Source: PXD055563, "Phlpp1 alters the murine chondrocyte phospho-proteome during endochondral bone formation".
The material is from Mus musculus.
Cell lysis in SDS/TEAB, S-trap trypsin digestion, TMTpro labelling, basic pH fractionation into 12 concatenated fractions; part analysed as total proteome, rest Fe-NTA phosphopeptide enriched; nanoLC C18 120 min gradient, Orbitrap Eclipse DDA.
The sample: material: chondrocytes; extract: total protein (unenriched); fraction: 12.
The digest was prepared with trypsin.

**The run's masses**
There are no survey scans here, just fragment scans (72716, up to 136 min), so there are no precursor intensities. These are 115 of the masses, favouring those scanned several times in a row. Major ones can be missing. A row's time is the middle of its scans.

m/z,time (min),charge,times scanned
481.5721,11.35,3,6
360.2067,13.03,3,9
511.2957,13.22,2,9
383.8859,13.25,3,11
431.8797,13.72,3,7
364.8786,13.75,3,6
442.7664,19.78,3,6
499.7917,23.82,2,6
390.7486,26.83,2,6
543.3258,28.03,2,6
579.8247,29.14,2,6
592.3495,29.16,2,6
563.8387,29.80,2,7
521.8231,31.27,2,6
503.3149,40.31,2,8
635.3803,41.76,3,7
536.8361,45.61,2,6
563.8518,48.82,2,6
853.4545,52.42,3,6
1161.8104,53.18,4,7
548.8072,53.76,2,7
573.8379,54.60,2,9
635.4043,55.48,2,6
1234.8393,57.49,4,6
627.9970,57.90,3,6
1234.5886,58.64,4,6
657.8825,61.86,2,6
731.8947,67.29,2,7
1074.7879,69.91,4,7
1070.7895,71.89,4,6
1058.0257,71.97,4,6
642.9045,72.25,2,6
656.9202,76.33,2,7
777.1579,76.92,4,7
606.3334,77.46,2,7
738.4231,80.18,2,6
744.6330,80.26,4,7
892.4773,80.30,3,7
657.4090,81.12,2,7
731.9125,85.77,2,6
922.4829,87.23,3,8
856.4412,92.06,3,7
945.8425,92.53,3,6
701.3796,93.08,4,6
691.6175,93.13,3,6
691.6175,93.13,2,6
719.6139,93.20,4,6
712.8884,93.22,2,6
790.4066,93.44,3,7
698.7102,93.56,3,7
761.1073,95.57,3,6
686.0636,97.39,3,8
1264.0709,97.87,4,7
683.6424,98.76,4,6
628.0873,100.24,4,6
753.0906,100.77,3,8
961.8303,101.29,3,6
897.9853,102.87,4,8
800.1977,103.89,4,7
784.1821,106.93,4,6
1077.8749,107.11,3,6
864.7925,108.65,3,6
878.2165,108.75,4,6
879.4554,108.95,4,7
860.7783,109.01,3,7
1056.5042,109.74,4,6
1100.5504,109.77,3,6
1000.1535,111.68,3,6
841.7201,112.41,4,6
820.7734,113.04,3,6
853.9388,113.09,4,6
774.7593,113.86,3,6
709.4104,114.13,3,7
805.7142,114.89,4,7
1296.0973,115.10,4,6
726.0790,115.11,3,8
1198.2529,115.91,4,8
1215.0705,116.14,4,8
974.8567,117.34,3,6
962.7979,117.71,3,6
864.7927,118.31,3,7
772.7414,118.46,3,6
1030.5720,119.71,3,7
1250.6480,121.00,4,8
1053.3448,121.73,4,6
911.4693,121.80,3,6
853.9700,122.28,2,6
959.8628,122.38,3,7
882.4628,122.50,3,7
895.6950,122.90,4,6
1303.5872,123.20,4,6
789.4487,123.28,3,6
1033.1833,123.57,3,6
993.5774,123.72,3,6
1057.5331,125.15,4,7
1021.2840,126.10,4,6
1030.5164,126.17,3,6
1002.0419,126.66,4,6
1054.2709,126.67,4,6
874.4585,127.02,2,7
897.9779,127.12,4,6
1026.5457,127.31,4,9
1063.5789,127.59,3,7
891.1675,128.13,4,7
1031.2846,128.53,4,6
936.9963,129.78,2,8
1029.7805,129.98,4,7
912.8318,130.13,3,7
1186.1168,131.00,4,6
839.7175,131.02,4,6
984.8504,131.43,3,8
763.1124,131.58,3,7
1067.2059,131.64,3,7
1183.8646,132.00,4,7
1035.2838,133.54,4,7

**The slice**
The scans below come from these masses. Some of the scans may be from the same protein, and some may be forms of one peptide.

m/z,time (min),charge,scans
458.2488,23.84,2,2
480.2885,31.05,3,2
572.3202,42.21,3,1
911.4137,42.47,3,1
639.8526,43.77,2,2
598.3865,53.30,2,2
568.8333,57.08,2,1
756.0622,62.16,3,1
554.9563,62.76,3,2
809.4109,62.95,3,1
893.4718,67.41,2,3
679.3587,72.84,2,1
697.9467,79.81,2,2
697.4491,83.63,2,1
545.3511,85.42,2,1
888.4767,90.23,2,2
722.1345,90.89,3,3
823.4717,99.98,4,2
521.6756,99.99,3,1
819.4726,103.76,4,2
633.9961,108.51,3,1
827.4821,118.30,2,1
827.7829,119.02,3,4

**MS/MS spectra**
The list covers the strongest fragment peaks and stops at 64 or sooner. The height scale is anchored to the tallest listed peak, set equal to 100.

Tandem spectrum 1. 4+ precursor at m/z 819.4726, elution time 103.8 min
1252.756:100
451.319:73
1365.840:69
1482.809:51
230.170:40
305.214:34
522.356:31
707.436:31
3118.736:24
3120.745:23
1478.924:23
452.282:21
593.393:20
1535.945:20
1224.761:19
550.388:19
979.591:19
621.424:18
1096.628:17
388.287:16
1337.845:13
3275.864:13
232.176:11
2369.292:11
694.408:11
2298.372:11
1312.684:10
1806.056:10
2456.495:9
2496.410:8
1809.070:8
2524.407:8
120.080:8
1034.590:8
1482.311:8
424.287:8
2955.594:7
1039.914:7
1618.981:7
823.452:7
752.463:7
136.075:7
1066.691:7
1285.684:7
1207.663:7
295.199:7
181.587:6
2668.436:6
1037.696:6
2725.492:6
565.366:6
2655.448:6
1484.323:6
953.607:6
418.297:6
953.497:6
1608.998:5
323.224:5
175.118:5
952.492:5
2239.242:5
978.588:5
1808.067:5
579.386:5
Likeliest peptide: [+304.2071]-FLEEEVRPLLK[+304.2071]PYGNEMAVK[+304.2071]
Conf.: secure
Competing matches: nothing close
Identified fragments: {"immonium F": 120.080, "immonium Y": 136.075, "cleaved tag": 305.214, "a1": 424.287, "y1": 451.319, "b1": 452.282, "y2": 550.388, "b2": 565.366, "y3": 621.424, "b3": 694.408, "y4": 752.463, "b4": 823.452, "b5": 952.492, "b5 13C": 953.497, "b7": 1207.663, "y9": 1312.684, "b18": 2725.492}

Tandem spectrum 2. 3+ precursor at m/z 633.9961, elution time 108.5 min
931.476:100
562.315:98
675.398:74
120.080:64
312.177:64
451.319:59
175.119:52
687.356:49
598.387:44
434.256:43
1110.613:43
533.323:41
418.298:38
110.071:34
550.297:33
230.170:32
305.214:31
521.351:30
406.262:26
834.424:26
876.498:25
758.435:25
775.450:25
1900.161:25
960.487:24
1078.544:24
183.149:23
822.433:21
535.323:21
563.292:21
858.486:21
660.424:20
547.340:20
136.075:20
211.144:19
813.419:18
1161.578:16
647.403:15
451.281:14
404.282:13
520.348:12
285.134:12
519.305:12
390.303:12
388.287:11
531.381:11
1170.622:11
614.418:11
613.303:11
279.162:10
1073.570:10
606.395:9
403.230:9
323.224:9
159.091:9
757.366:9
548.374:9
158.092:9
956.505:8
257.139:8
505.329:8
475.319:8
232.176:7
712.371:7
Likeliest peptide: [+304.2071]-EQLM[+15.9949]FPFHFLDR
Conf.: secure
Competing matches: nothing close
Identified fragments: {"immonium H": 110.071, "immonium F": 120.080, "y1-NH3": 158.092, "y1": 175.119, "int. FH-CO": 257.139, "int. FH": 285.134, "cleaved tag": 305.214, "y3": 403.230, "a1": 406.262, "b1": 434.256, "y4": 550.297, "b2": 562.315, "a3": 647.403, "b3": 675.398, "y5": 687.356, "int. PFHFLD": 757.366, "b4-CH4SO": 758.435, "b4": 822.433, "y6": 834.424, "y7": 931.476, "y8": 1078.544, "y9-CH4SO": 1161.578}

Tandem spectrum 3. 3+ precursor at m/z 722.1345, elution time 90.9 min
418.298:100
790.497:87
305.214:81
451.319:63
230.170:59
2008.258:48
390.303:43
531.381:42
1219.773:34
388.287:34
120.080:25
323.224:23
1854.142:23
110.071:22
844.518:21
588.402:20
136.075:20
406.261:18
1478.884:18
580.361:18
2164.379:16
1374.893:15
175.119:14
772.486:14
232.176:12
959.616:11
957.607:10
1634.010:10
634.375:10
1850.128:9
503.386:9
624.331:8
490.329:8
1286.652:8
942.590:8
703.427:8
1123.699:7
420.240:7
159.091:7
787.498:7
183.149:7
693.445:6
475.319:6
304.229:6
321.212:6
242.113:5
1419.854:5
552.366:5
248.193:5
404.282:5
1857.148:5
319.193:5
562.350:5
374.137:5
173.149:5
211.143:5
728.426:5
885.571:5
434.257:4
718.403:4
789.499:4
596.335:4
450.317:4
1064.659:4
Likeliest peptide: [+304.2071]-LIGPSLGK[+304.2071]PLEK[+304.2071]
Conf.: secure
Competing matches: nothing close
Identified fragments: {"int. GPS": 242.113, "cleaved tag": 305.214, "a1": 390.303, "b1": 418.298, "y1": 451.319, "a2": 503.386, "b2": 531.381, "y2-H2O": 562.350, "y2": 580.361, "b3": 588.402, "y3": 693.445, "b5": 772.486, "int. PSLGK[+304.2071]": 787.498, "y4": 790.497, "b6": 885.571, "b7": 942.590, "b8": 1374.893, "y10": 1634.010, "p": 2164.379}

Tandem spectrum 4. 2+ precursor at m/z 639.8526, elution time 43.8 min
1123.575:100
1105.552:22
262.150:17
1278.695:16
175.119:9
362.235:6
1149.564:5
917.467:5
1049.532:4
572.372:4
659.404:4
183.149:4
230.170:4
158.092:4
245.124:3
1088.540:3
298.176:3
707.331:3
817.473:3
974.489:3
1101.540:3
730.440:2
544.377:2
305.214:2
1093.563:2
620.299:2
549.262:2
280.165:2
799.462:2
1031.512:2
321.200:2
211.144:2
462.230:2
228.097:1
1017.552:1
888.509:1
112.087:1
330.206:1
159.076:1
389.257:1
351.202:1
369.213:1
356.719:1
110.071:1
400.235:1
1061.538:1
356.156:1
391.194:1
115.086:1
Likeliest peptide: [+304.2071]-GPLSASAESR
Conf.: secure
Competing matches: nothing close
Identified fragments: {"immonium R-NH3": 112.087, "y1-NH3": 158.092, "y1": 175.119, "y2-NH3": 245.124, "y2": 262.150, "int. PLS-H2O": 280.165, "int. PLS": 298.176, "cleaved tag": 305.214, "b1": 362.235, "int. PLSA": 369.213, "y3": 391.194, "y4": 462.230, "a3": 544.377, "y5": 549.262, "b3": 572.372, "y6": 620.299, "b4": 659.404, "y7": 707.331, "b5": 730.440, "b6-H2O": 799.462, "b6": 817.473, "b7": 888.509, "y9": 917.467, "b8": 1017.552, "p": 1278.695}

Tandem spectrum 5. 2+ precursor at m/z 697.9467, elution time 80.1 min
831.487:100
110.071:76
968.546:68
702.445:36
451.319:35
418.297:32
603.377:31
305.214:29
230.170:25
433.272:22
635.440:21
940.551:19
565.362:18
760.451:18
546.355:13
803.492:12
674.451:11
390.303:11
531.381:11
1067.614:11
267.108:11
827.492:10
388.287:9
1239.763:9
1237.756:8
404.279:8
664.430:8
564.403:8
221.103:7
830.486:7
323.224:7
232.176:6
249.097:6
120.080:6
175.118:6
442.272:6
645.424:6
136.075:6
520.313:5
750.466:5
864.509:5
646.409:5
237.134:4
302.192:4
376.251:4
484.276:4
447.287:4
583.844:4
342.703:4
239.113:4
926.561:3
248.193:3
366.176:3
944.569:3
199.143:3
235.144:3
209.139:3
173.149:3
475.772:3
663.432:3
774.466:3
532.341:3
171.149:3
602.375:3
Likeliest peptide: [+304.2071]-LLNGELK[+304.2071]
Conf.: probable
Competing matches: nothing close
Identified fragments: {"cleaved tag": 305.214, "a1": 390.303, "b1": 418.297, "y1": 451.319, "b2": 531.381, "y2": 564.403, "b3": 645.424, "a4": 674.451, "b4": 702.445, "y4": 750.466, "a5": 803.492, "b5": 831.487, "y5": 864.509, "b6-H2O": 926.561, "b6": 944.569}
Probably co-isolated: [+304.2071]-QIGVEHVVVYVNK[+304.2071] (3+), giving b2 546.355, y2 565.362, b3 603.377, y3 664.430, y4 827.492, b6 968.546, b7 1067.614

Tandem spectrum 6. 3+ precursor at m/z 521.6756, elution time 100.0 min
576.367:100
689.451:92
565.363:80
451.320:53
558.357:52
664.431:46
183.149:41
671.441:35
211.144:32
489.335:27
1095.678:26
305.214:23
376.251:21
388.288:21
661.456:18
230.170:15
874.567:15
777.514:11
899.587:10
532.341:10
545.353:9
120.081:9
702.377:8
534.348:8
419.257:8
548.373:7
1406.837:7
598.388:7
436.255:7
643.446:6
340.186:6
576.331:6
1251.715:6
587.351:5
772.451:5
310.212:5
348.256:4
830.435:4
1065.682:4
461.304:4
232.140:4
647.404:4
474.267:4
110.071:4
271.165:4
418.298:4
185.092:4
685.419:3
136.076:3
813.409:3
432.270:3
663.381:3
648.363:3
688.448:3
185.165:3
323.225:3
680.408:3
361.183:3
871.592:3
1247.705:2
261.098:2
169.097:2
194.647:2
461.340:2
Likeliest peptide: [+304.2071]-ALSIPLVNK[+304.2071]
Conf.: secure
Competing matches: nothing close
Identified fragments: {"int. IP-CO": 183.149, "int. IP": 211.144, "cleaved tag": 305.214, "int. PLV": 310.212, "a1": 348.256, "b1": 376.251, "y1": 451.320, "a2": 461.340, "b2": 489.335, "a3": 548.373, "b3-H2O": 558.357, "y2": 565.363, "b3": 576.367, "y3-NH3": 647.404, "a4": 661.456, "y3": 664.431, "b4-H2O": 671.441, "b4": 689.451, "y4": 777.514, "a6": 871.592, "y5": 874.567, "b6": 899.587, "b8-NH3": 1095.678}

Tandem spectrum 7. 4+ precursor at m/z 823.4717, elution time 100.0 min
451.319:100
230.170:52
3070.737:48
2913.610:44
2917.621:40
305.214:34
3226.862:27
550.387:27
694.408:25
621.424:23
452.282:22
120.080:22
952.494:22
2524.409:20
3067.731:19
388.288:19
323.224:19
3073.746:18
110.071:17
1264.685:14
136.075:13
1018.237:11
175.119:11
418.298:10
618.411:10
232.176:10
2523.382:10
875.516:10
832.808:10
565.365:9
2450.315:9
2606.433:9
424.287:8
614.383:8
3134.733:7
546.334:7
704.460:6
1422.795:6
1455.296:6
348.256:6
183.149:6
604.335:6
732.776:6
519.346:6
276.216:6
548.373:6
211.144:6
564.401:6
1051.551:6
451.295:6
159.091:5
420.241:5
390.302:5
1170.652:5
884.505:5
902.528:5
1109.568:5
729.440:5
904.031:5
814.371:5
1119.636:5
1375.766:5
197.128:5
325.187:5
Relative to scan 1, this peptide measures about 16.00 Da heavier. Shared peaks include scan 1's b1, b2, b3, b5, y1, y2 and y3.
Likeliest peptide: [+304.2071]-FLEEEVRPLLK[+304.2071]PYGNEM[+15.9949]AVK[+304.2071]
Conf.: secure
Competing matches: nothing close
Identified fragments: {"immonium F": 120.080, "immonium Y": 136.075, "cleaved tag": 305.214, "a1": 424.287, "y1": 451.319, "b1": 452.282, "y2": 550.387, "b2": 565.365, "b7^2": 604.335, "y3": 621.424, "b3": 694.408, "y4-CH4SO": 704.460, "b5": 952.494, "b6": 1051.551, "y9-CH4SO": 1264.685, "b17-CH4SO": 2606.433}

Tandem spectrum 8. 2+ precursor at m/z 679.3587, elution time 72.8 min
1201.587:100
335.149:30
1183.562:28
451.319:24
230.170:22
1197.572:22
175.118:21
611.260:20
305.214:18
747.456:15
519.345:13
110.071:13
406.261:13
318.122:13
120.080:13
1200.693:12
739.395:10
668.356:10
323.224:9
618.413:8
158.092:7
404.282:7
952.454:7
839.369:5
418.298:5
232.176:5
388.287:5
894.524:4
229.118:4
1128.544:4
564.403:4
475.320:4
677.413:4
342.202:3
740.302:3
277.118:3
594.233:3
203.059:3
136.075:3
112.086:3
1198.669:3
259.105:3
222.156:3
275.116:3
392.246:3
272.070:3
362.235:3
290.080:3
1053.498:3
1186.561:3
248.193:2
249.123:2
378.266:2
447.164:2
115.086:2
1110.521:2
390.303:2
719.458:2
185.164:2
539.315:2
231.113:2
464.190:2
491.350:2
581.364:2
Likeliest peptide: [+304.2071]-TIVEFEC[+57.0215]R
Conf.: secure
Competing matches: nothing close
Identified fragments: {"immonium R-NH3": 112.086, "immonium F": 120.080, "y1-NH3": 158.092, "y1": 175.118, "cleaved tag": 305.214, "y2-NH3": 318.122, "y2": 335.149, "int. IVE": 342.202, "a1": 378.266, "b1": 406.261, "y3-NH3": 447.164, "y3": 464.190, "a2": 491.350, "b2": 519.345, "y4-NH3": 594.233, "y4": 611.260, "b3": 618.413, "a4": 719.458, "y5": 740.302, "b4": 747.456, "y6": 839.369, "b5": 894.524, "y7": 952.454}

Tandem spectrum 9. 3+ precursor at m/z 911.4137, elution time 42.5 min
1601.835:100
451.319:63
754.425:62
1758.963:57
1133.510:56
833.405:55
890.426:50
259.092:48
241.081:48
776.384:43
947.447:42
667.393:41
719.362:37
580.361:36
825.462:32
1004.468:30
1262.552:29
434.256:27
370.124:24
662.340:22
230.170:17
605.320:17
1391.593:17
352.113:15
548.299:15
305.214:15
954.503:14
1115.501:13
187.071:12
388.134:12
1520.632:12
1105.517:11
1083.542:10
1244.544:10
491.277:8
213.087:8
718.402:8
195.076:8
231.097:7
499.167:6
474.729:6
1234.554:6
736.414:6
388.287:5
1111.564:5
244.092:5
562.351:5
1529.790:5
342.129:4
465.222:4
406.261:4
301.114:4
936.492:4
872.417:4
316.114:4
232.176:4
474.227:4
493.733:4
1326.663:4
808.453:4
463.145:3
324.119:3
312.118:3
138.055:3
Likeliest peptide: [+304.2071]-EGGGGGGGGGGEEEEEEEASSEK[+304.2071]
Conf.: secure
Competing matches: nothing close
Identified fragments: {"int. GE": 187.071, "int. EE-CO": 231.097, "int. EE-H2O": 241.081, "int. GGE": 244.092, "int. EE": 259.092, "int. GGGE": 301.114, "cleaved tag": 305.214, "int. GEE": 316.114, "int. EEE-H2O": 370.124, "int. EEE": 388.134, "a1": 406.261, "b1": 434.256, "y1": 451.319, "b2": 491.277, "b3": 548.299, "y2-H2O": 562.351, "y2": 580.361, "b4": 605.320, "b5": 662.340, "y3": 667.393, "b6": 719.362, "y4-H2O": 736.414, "y4": 754.425, "b7": 776.384, "y5": 825.462, "b8": 833.405, "b9-H2O": 872.417, "b9": 890.426, "y6-H2O": 936.492, "b10": 947.447, "y6": 954.503, "b11": 1004.468, "y7": 1083.542, "a12": 1105.517, "b12-H2O": 1115.501, "b12": 1133.510, "a13": 1234.554, "b13-H2O": 1244.544, "b13": 1262.552, "b14": 1391.593, "b15": 1520.632}

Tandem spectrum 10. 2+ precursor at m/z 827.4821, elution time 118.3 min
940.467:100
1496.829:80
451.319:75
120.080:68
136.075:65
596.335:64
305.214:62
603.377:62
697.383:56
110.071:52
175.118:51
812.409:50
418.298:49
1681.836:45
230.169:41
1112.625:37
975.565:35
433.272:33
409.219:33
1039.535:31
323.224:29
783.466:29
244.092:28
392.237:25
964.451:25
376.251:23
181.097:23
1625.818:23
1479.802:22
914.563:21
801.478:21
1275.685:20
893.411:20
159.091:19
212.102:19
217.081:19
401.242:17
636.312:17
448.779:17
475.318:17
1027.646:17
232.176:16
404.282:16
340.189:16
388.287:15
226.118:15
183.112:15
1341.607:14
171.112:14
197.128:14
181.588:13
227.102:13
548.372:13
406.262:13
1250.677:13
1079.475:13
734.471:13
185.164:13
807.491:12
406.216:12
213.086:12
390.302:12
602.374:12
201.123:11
Likeliest peptide: no confident match
Some peaks fit a peptide that may have been co-isolated: [+304.2071]-IGQPTLLLYVDAGAETMTQR (3+), giving y1 175.118, b2 475.318, b3 603.377, y5 636.312, b5 801.478, y8 893.411, b6 914.563, y9 964.451, b7 1027.646, y10 1079.475, y12 1341.607

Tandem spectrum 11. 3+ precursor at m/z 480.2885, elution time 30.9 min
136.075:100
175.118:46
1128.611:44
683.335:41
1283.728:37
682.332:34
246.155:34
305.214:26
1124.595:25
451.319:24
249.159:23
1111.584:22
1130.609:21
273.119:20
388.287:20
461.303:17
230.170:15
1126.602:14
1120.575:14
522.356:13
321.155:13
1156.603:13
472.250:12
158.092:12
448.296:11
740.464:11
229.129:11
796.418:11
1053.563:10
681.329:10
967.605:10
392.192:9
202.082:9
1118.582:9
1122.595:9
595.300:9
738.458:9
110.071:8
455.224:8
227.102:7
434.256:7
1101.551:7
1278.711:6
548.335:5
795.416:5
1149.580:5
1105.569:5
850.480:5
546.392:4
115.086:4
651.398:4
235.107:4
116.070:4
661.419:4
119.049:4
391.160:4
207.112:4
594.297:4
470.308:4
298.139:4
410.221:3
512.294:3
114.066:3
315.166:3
Likeliest peptide: [+304.2071]-ETK[+304.2071]PEAR
Conf.: uncertain
Competing matches: nothing close
Identified fragments: {"y1-NH3": 158.092, "y1": 175.118, "y2-NH3": 229.129, "y2": 246.155, "cleaved tag": 305.214, "b1": 434.256, "y4-NH3": 455.224, "y4": 472.250, "b3": 967.605}

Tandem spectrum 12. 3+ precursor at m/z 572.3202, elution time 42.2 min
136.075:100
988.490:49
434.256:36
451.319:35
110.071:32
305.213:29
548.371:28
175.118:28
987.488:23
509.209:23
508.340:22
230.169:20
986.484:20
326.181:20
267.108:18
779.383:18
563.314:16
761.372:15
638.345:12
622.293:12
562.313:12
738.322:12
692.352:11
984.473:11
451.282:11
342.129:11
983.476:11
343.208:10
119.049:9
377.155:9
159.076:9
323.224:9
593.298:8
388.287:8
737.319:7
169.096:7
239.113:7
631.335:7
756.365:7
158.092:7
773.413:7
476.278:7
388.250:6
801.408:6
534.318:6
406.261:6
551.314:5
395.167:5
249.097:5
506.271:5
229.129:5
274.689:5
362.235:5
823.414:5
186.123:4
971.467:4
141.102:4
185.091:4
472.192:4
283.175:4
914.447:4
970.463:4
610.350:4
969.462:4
Likeliest peptide: [+304.2071]-GNSESVSTTPK[+304.2071]
Conf.: secure
Competing matches: nothing close
Identified fragments: {"y2^2": 274.689, "cleaved tag": 305.213, "b1": 362.235, "y1": 451.319, "b2": 476.278, "y2": 548.371, "b3": 563.314, "b4": 692.352, "b5-H2O": 761.372, "b5": 779.383}

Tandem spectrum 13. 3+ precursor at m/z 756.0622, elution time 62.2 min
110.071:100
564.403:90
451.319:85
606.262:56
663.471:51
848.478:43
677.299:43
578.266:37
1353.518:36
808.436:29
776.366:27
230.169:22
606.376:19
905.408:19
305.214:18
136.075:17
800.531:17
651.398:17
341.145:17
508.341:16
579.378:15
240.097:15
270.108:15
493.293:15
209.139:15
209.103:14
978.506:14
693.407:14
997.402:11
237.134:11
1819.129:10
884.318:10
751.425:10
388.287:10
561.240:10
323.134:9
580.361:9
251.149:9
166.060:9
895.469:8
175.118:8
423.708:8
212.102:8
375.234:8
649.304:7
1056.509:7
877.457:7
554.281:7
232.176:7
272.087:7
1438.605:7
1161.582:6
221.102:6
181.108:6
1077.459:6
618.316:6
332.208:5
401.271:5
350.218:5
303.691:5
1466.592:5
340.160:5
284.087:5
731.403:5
Likeliest peptide: [+304.2071]-TSLSDSTTSAYPGDAGK[+304.2071]
Conf.: secure
Competing matches: nothing close
Identified fragments: {"immonium Y": 136.075, "int. PGD": 270.108, "cleaved tag": 305.214, "int. PGDA": 341.145, "y1": 451.319, "b2": 493.293, "y2": 508.341, "y3": 579.378, "b3": 606.376, "b4": 693.407, "y5": 751.425, "b5": 808.436, "y6": 848.478, "b6-H2O": 877.457, "b6": 895.469, "b7-H2O": 978.506}

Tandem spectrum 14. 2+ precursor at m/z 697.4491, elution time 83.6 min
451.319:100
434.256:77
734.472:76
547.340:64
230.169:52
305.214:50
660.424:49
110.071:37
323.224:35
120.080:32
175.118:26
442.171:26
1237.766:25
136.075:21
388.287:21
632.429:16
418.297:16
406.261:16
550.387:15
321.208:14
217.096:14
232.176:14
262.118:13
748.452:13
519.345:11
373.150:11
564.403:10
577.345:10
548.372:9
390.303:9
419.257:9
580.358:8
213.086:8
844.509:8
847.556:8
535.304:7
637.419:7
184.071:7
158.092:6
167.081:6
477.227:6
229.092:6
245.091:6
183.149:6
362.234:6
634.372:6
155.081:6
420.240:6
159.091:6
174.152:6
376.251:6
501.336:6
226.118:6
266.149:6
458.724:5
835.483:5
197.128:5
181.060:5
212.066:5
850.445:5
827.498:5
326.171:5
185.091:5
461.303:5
Likeliest peptide: [+304.2071]-ELLPSVK[+304.2071]
Conf.: secure
Competing matches: nothing close
Identified fragments: {"int. PS-H2O": 167.081, "int. PS": 185.091, "cleaved tag": 305.214, "a1": 406.261, "b1": 434.256, "y1": 451.319, "a2": 519.345, "b2": 547.340, "y2": 550.387, "a3": 632.429, "y3": 637.419, "b3": 660.424, "y4": 734.472, "b5": 844.509, "y5": 847.556}

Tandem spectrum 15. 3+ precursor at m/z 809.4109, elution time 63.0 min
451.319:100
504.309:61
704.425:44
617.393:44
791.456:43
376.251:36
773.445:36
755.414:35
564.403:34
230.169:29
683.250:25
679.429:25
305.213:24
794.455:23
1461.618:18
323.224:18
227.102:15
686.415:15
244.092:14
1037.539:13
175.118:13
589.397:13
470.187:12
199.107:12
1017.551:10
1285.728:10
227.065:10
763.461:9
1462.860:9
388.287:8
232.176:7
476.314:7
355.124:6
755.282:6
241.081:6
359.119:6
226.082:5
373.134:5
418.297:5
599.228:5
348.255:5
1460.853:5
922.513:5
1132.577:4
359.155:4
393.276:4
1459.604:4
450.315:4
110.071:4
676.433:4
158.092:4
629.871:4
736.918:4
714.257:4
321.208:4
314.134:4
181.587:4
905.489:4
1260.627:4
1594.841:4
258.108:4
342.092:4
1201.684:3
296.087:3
Likeliest peptide: [+304.2071]-AQLSSPEDQEDQDDIK[+304.2071]
Conf.: secure
Competing matches: nothing close
Identified fragments: {"int. PE-CO": 199.107, "int. PE": 227.102, "int. DQ": 244.092, "int. QE": 258.108, "cleaved tag": 305.213, "int. SPE": 314.134, "a1": 348.255, "int. EDQ-H2O": 355.124, "int. DQD": 359.119, "int. EDQ": 373.134, "b1": 376.251, "y1": 451.319, "int. PEDQ": 470.187, "a2": 476.314, "b2": 504.309, "y2": 564.403, "a3": 589.397, "int. PEDQE": 599.228, "b3": 617.393, "a4": 676.433, "y3": 679.429, "b4-H2O": 686.415, "b4": 704.425, "int. PEDQED": 714.257, "a5": 763.461, "b5-H2O": 773.445, "b5": 791.456, "y4": 794.455, "y5-NH3": 905.489, "y5": 922.513, "b7": 1017.551, "y6": 1037.539, "b8": 1132.577, "b9": 1260.627}

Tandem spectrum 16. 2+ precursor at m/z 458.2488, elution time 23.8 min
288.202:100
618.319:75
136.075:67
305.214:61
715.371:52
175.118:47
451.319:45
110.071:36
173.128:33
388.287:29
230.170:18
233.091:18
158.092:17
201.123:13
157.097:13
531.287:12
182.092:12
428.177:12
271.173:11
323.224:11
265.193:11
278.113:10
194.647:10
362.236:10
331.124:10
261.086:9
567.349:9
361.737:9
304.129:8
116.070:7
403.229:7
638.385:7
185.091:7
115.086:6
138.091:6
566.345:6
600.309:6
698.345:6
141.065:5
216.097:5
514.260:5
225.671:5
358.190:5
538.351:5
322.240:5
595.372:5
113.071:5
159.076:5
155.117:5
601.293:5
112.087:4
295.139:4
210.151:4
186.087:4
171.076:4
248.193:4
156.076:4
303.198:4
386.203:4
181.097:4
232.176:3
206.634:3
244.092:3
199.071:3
Likeliest peptide: VTPSQDLR
Conf.: secure
Competing matches: nothing close
Identified fragments: {"immonium R-NH3": 112.087, "int. PS-CO": 157.097, "y1-NH3": 158.092, "a2": 173.128, "y1": 175.118, "int. PS": 185.091, "b2": 201.123, "int. SQ": 216.097, "int. QD": 244.092, "y2-NH3": 271.173, "y2": 288.202, "int. SQD": 331.124, "y6^2": 358.190, "y3-NH3": 386.203, "y3": 403.229, "int. PSQD": 428.177, "y4-NH3": 514.260, "y4": 531.287, "y5-H2O": 600.309, "y5-NH3": 601.293, "y5": 618.319, "y6-NH3": 698.345, "y6": 715.371}

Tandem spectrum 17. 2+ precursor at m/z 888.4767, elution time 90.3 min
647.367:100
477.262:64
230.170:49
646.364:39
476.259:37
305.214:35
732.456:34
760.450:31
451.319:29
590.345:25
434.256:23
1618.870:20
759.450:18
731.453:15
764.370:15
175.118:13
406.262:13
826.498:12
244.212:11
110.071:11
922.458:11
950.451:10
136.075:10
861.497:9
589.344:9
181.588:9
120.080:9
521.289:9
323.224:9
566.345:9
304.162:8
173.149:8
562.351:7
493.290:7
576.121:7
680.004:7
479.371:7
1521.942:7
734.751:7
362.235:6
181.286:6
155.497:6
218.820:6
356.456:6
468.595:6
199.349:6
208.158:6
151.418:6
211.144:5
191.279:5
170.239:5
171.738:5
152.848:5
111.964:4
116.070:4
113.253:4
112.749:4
Likeliest peptide: [+304.2071]-ESEGGWFIDK[+304.2071]
Conf.: secure
Competing matches: nothing close
Identified fragments: {"immonium F": 120.080, "cleaved tag": 305.214, "a1": 406.262, "b1": 434.256, "y1": 451.319, "a2": 493.290, "b2": 521.289, "y2": 566.345, "b5": 764.370, "y4": 826.498, "a6": 922.458, "b6": 950.451}

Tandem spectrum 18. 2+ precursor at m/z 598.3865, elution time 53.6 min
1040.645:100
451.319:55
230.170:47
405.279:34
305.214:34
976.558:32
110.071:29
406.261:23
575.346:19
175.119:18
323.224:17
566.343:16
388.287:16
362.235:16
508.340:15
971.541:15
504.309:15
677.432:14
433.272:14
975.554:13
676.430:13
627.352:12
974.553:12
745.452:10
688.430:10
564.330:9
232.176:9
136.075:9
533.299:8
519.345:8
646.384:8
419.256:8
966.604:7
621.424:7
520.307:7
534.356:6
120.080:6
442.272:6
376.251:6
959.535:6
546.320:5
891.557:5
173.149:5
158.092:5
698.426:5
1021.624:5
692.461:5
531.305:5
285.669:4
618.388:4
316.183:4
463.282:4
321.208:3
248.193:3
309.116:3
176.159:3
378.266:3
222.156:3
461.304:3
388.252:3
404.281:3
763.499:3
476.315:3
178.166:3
Likeliest peptide: [+304.2071]-GAAALGK[+304.2071]
Conf.: secure
Competing matches: nothing close
Identified fragments: {"cleaved tag": 305.214, "b1": 362.235, "a2": 405.279, "b2": 433.272, "y1": 451.319, "a3": 476.315, "b3": 504.309, "y2": 508.340, "b4": 575.346, "y3": 621.424, "b5": 688.430, "y4": 692.461, "b6": 745.452, "y5": 763.499}

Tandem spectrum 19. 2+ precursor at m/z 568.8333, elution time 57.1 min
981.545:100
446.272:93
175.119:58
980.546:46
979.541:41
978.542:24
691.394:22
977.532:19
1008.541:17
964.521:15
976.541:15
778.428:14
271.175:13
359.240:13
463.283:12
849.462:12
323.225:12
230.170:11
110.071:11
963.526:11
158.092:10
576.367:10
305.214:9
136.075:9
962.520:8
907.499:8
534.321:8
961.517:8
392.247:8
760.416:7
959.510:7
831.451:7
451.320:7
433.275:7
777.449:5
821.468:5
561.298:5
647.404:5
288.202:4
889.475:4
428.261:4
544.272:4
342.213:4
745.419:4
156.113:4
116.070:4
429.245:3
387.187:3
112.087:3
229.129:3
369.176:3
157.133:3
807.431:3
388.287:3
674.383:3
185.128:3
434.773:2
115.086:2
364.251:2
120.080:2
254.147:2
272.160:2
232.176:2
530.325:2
Likeliest peptide: [+304.2071]-SALDSAIR
Conf.: secure
Competing matches: nothing close
Identified fragments: {"immonium R-NH3": 112.087, "int. AL-CO": 157.133, "y1-NH3": 158.092, "y1": 175.119, "int. AL": 185.128, "y2-NH3": 271.175, "int. SAI": 272.160, "y2": 288.202, "cleaved tag": 305.214, "y3-NH3": 342.213, "y3": 359.240, "a1": 364.251, "int. ALDS": 387.187, "b1": 392.247, "y4-H2O": 428.261, "y4-NH3": 429.245, "y4": 446.272, "b2": 463.283, "y5-NH3": 544.272, "y5": 561.298, "b3": 576.367, "y6": 674.383, "b4": 691.394, "y7": 745.419, "b5-H2O": 760.416, "b5": 778.428, "a6": 821.468, "b6-H2O": 831.451, "b6": 849.462}

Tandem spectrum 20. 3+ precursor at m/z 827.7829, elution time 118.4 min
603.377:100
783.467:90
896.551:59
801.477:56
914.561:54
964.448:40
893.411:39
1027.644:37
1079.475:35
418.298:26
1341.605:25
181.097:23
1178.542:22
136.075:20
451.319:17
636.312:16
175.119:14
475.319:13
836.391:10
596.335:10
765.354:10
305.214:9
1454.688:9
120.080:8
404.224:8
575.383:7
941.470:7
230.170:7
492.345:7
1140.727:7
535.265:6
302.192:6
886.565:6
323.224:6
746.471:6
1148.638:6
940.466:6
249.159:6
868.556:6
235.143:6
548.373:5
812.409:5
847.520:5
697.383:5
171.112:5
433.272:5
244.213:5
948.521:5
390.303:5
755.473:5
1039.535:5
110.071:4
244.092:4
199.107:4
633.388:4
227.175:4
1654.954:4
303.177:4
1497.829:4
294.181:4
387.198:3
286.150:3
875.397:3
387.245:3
Likeliest peptide: [+304.2071]-IGQPTLLLYVDAGAETMTQR
Conf.: secure
Competing matches: nothing close
Identified fragments: {"immonium Y": 136.075, "int. PT-CO": 171.112, "y1": 175.119, "int. PT-H2O": 181.097, "int. PT": 199.107, "int. LL": 227.175, "int. DAG": 244.092, "y2-NH3": 286.150, "y2": 303.177, "cleaved tag": 305.214, "y3-NH3": 387.198, "a1": 390.303, "y3": 404.224, "b1": 418.298, "b2": 475.319, "y4": 535.265, "a3": 575.383, "b3": 603.377, "y5": 636.312, "y6": 765.354, "b5-H2O": 783.467, "b5": 801.477, "y7": 836.391, "y8-H2O": 875.397, "a6": 886.565, "y8": 893.411, "b6-H2O": 896.551, "b6": 914.561, "y9": 964.448, "b7": 1027.644, "y10": 1079.475, "b8": 1140.727, "y11": 1178.542, "y12": 1341.605, "y13": 1454.688}

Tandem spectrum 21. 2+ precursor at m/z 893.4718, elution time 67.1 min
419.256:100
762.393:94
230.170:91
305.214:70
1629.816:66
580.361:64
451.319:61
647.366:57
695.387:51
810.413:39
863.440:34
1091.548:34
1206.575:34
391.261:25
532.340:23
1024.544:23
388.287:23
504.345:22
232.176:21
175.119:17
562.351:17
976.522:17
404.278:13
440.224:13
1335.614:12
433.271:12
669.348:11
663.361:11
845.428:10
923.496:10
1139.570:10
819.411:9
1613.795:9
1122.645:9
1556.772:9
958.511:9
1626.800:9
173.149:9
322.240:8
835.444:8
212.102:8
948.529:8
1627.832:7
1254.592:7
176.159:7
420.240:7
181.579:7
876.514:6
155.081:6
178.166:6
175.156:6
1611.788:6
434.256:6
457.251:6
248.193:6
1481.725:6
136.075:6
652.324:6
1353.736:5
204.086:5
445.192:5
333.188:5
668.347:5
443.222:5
Likeliest peptide: [+304.2071]-NLDDTIDDEK[+304.2071]
Conf.: secure
Competing matches: nothing close
Identified fragments: {"cleaved tag": 305.214, "a1": 391.261, "b1": 419.256, "int. LDDT": 445.192, "y1": 451.319, "a2": 504.345, "b2": 532.340, "y2-H2O": 562.351, "y2": 580.361, "b3": 647.366, "y3": 695.387, "b4": 762.393, "y4": 810.413, "a5": 835.444, "b5-H2O": 845.428, "b5": 863.440, "y5": 923.496, "a6": 948.529, "b6-H2O": 958.511, "b6": 976.522, "y6": 1024.544, "b7": 1091.548, "y7": 1139.570, "b8": 1206.575, "y8": 1254.592, "b9": 1335.614}

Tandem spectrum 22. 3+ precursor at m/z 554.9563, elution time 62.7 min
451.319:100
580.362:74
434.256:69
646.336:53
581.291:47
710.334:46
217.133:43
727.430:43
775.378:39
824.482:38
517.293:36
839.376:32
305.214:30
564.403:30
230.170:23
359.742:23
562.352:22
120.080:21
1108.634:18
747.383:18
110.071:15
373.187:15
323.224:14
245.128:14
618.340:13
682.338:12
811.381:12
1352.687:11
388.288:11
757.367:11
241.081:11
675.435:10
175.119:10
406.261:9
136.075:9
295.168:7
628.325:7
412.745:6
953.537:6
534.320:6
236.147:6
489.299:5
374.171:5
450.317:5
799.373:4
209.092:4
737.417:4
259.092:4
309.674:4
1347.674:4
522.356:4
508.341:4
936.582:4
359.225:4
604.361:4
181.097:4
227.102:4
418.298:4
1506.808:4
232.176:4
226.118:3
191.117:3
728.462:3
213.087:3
Likeliest peptide: [+304.2071]-EM[+15.9949]EEPFEK[+304.2071]
Conf.: secure
Competing matches: nothing close
Identified fragments: {"immonium F": 120.080, "int. EP-H2O": 209.092, "int. PF-CO": 217.133, "int. EP": 227.102, "int. EE-H2O": 241.081, "int. PF": 245.128, "int. EE": 259.092, "cleaved tag": 305.214, "int. EPF": 374.171, "a1": 406.261, "y4^2": 412.745, "b1": 434.256, "y1": 451.319, "b2-CH4SO": 517.293, "y2-H2O": 562.352, "y2": 580.362, "b2": 581.291, "b3-CH4SO": 646.336, "a3": 682.338, "b3": 710.334, "y3": 727.430, "b4-CH4SO": 775.378, "a4": 811.381, "y4": 824.482, "b4": 839.376}

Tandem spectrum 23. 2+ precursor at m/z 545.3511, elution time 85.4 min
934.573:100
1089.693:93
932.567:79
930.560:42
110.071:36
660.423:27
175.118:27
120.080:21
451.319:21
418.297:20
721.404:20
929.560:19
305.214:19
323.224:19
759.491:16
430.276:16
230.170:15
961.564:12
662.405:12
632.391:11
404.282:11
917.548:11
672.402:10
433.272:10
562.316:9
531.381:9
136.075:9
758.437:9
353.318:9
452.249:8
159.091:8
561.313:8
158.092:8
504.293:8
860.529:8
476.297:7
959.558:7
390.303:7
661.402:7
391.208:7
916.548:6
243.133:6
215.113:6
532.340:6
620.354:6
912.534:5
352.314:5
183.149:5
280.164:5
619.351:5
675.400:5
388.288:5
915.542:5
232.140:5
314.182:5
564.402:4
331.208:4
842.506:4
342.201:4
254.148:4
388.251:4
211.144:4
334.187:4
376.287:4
Likeliest peptide: [+304.2071]-ILEVVGR
Conf.: secure
Competing matches: nothing close
Identified fragments: {"y1-NH3": 158.092, "y1": 175.118, "y2-NH3": 215.113, "y2": 232.140, "y5^2": 280.164, "cleaved tag": 305.214, "y3-NH3": 314.182, "y3": 331.208, "a1": 390.303, "b1": 418.297, "y4": 430.276, "b2": 531.381, "b3": 660.423, "y6": 672.402, "b4": 759.491, "p": 1089.693}

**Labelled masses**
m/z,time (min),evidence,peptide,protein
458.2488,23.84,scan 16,VTPSQDLR,B3glct
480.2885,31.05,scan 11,[+304.2071]-ETK[+304.2071]PEAR (uncertain),"Pold3, if the peptide is right"
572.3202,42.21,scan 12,[+304.2071]-GNSESVSTTPK[+304.2071],Nvl
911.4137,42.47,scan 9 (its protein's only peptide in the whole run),[+304.2071]-EGGGGGGGGGGEEEEEEEASSEK[+304.2071],Expressed sequence AA414768 (A0ABJ3HP67) (rests on one peptide)
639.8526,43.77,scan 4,[+304.2071]-GPLSASAESR,Mrps9
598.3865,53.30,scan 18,[+304.2071]-GAAALGK[+304.2071],Pold3
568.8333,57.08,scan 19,[+304.2071]-SALDSAIR,Fam3c
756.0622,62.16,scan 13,[+304.2071]-TSLSDSTTSAYPGDAGK[+304.2071],Rab3gap1
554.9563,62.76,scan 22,[+304.2071]-EM[+15.9949]EEPFEK[+304.2071],Adsl
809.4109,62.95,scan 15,[+304.2071]-AQLSSPEDQEDQDDIK[+304.2071],Smg6
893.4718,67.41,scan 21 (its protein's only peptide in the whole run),[+304.2071]-NLDDTIDDEK[+304.2071],Pabpc4 (rests on one peptide)
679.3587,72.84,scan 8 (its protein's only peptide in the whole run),[+304.2071]-TIVEFEC[+57.0215]R,Czib (rests on one peptide)
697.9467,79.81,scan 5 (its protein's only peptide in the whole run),[+304.2071]-LLNGELK[+304.2071],Trank1 (rests on one peptide)
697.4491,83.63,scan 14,[+304.2071]-ELLPSVK[+304.2071],Smg6
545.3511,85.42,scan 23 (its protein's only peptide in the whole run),[+304.2071]-ILEVVGR,Mlh1 (rests on one peptide)
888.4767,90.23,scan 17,[+304.2071]-ESEGGWFIDK[+304.2071],Nvl
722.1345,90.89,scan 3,[+304.2071]-LIGPSLGK[+304.2071]PLEK[+304.2071],Rab3gap1
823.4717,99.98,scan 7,[+304.2071]-FLEEEVRPLLK[+304.2071]PYGNEM[+15.9949]AVK[+304.2071],Adsl
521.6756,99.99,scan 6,[+304.2071]-ALSIPLVNK[+304.2071],B3glct
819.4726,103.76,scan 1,[+304.2071]-FLEEEVRPLLK[+304.2071]PYGNEMAVK[+304.2071],Adsl
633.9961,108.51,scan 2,[+304.2071]-EQLM[+15.9949]FPFHFLDR,Mrps9
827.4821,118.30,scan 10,unassigned,-
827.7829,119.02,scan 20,[+304.2071]-IGQPTLLLYVDAGAETMTQR,Ak1

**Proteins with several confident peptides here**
- Scans 1, 7 and 22: 2 peptides of Adenylosuccinate lyase (Adsl, P54822). These scans cover residues 277-284 and 460-479 of its 484 residues.
- Scans 2 and 4: 2 peptides of Small ribosomal subunit protein uS9m (Mrps9, Q9D7N3). These scans cover residues 177-186 and 305-316 of its 390 residues.
- Scans 3 and 13: 2 peptides of Rab3 GTPase-activating protein catalytic subunit (Rab3gap1, Q80UJ7). These scans cover residues 39-50 and 535-551 of its 981 residues.
- Scans 6 and 16: 2 peptides of Beta-1,3-glucosyltransferase (B3glct, Q8BHT6). These scans cover residues 27-34 and 182-190 of its 489 residues.
- Scans 12 and 17: 2 peptides of Nuclear valosin-containing protein-like (Nvl, Q9DBY8). These scans cover residues 129-139 and 167-176 of its 855 residues.
- Scans 14 and 15: 2 peptides of Telomerase-binding protein EST1A (Smg6, P61406). These scans cover residues 995-1010 and 1020-1026 of its 1418 residues.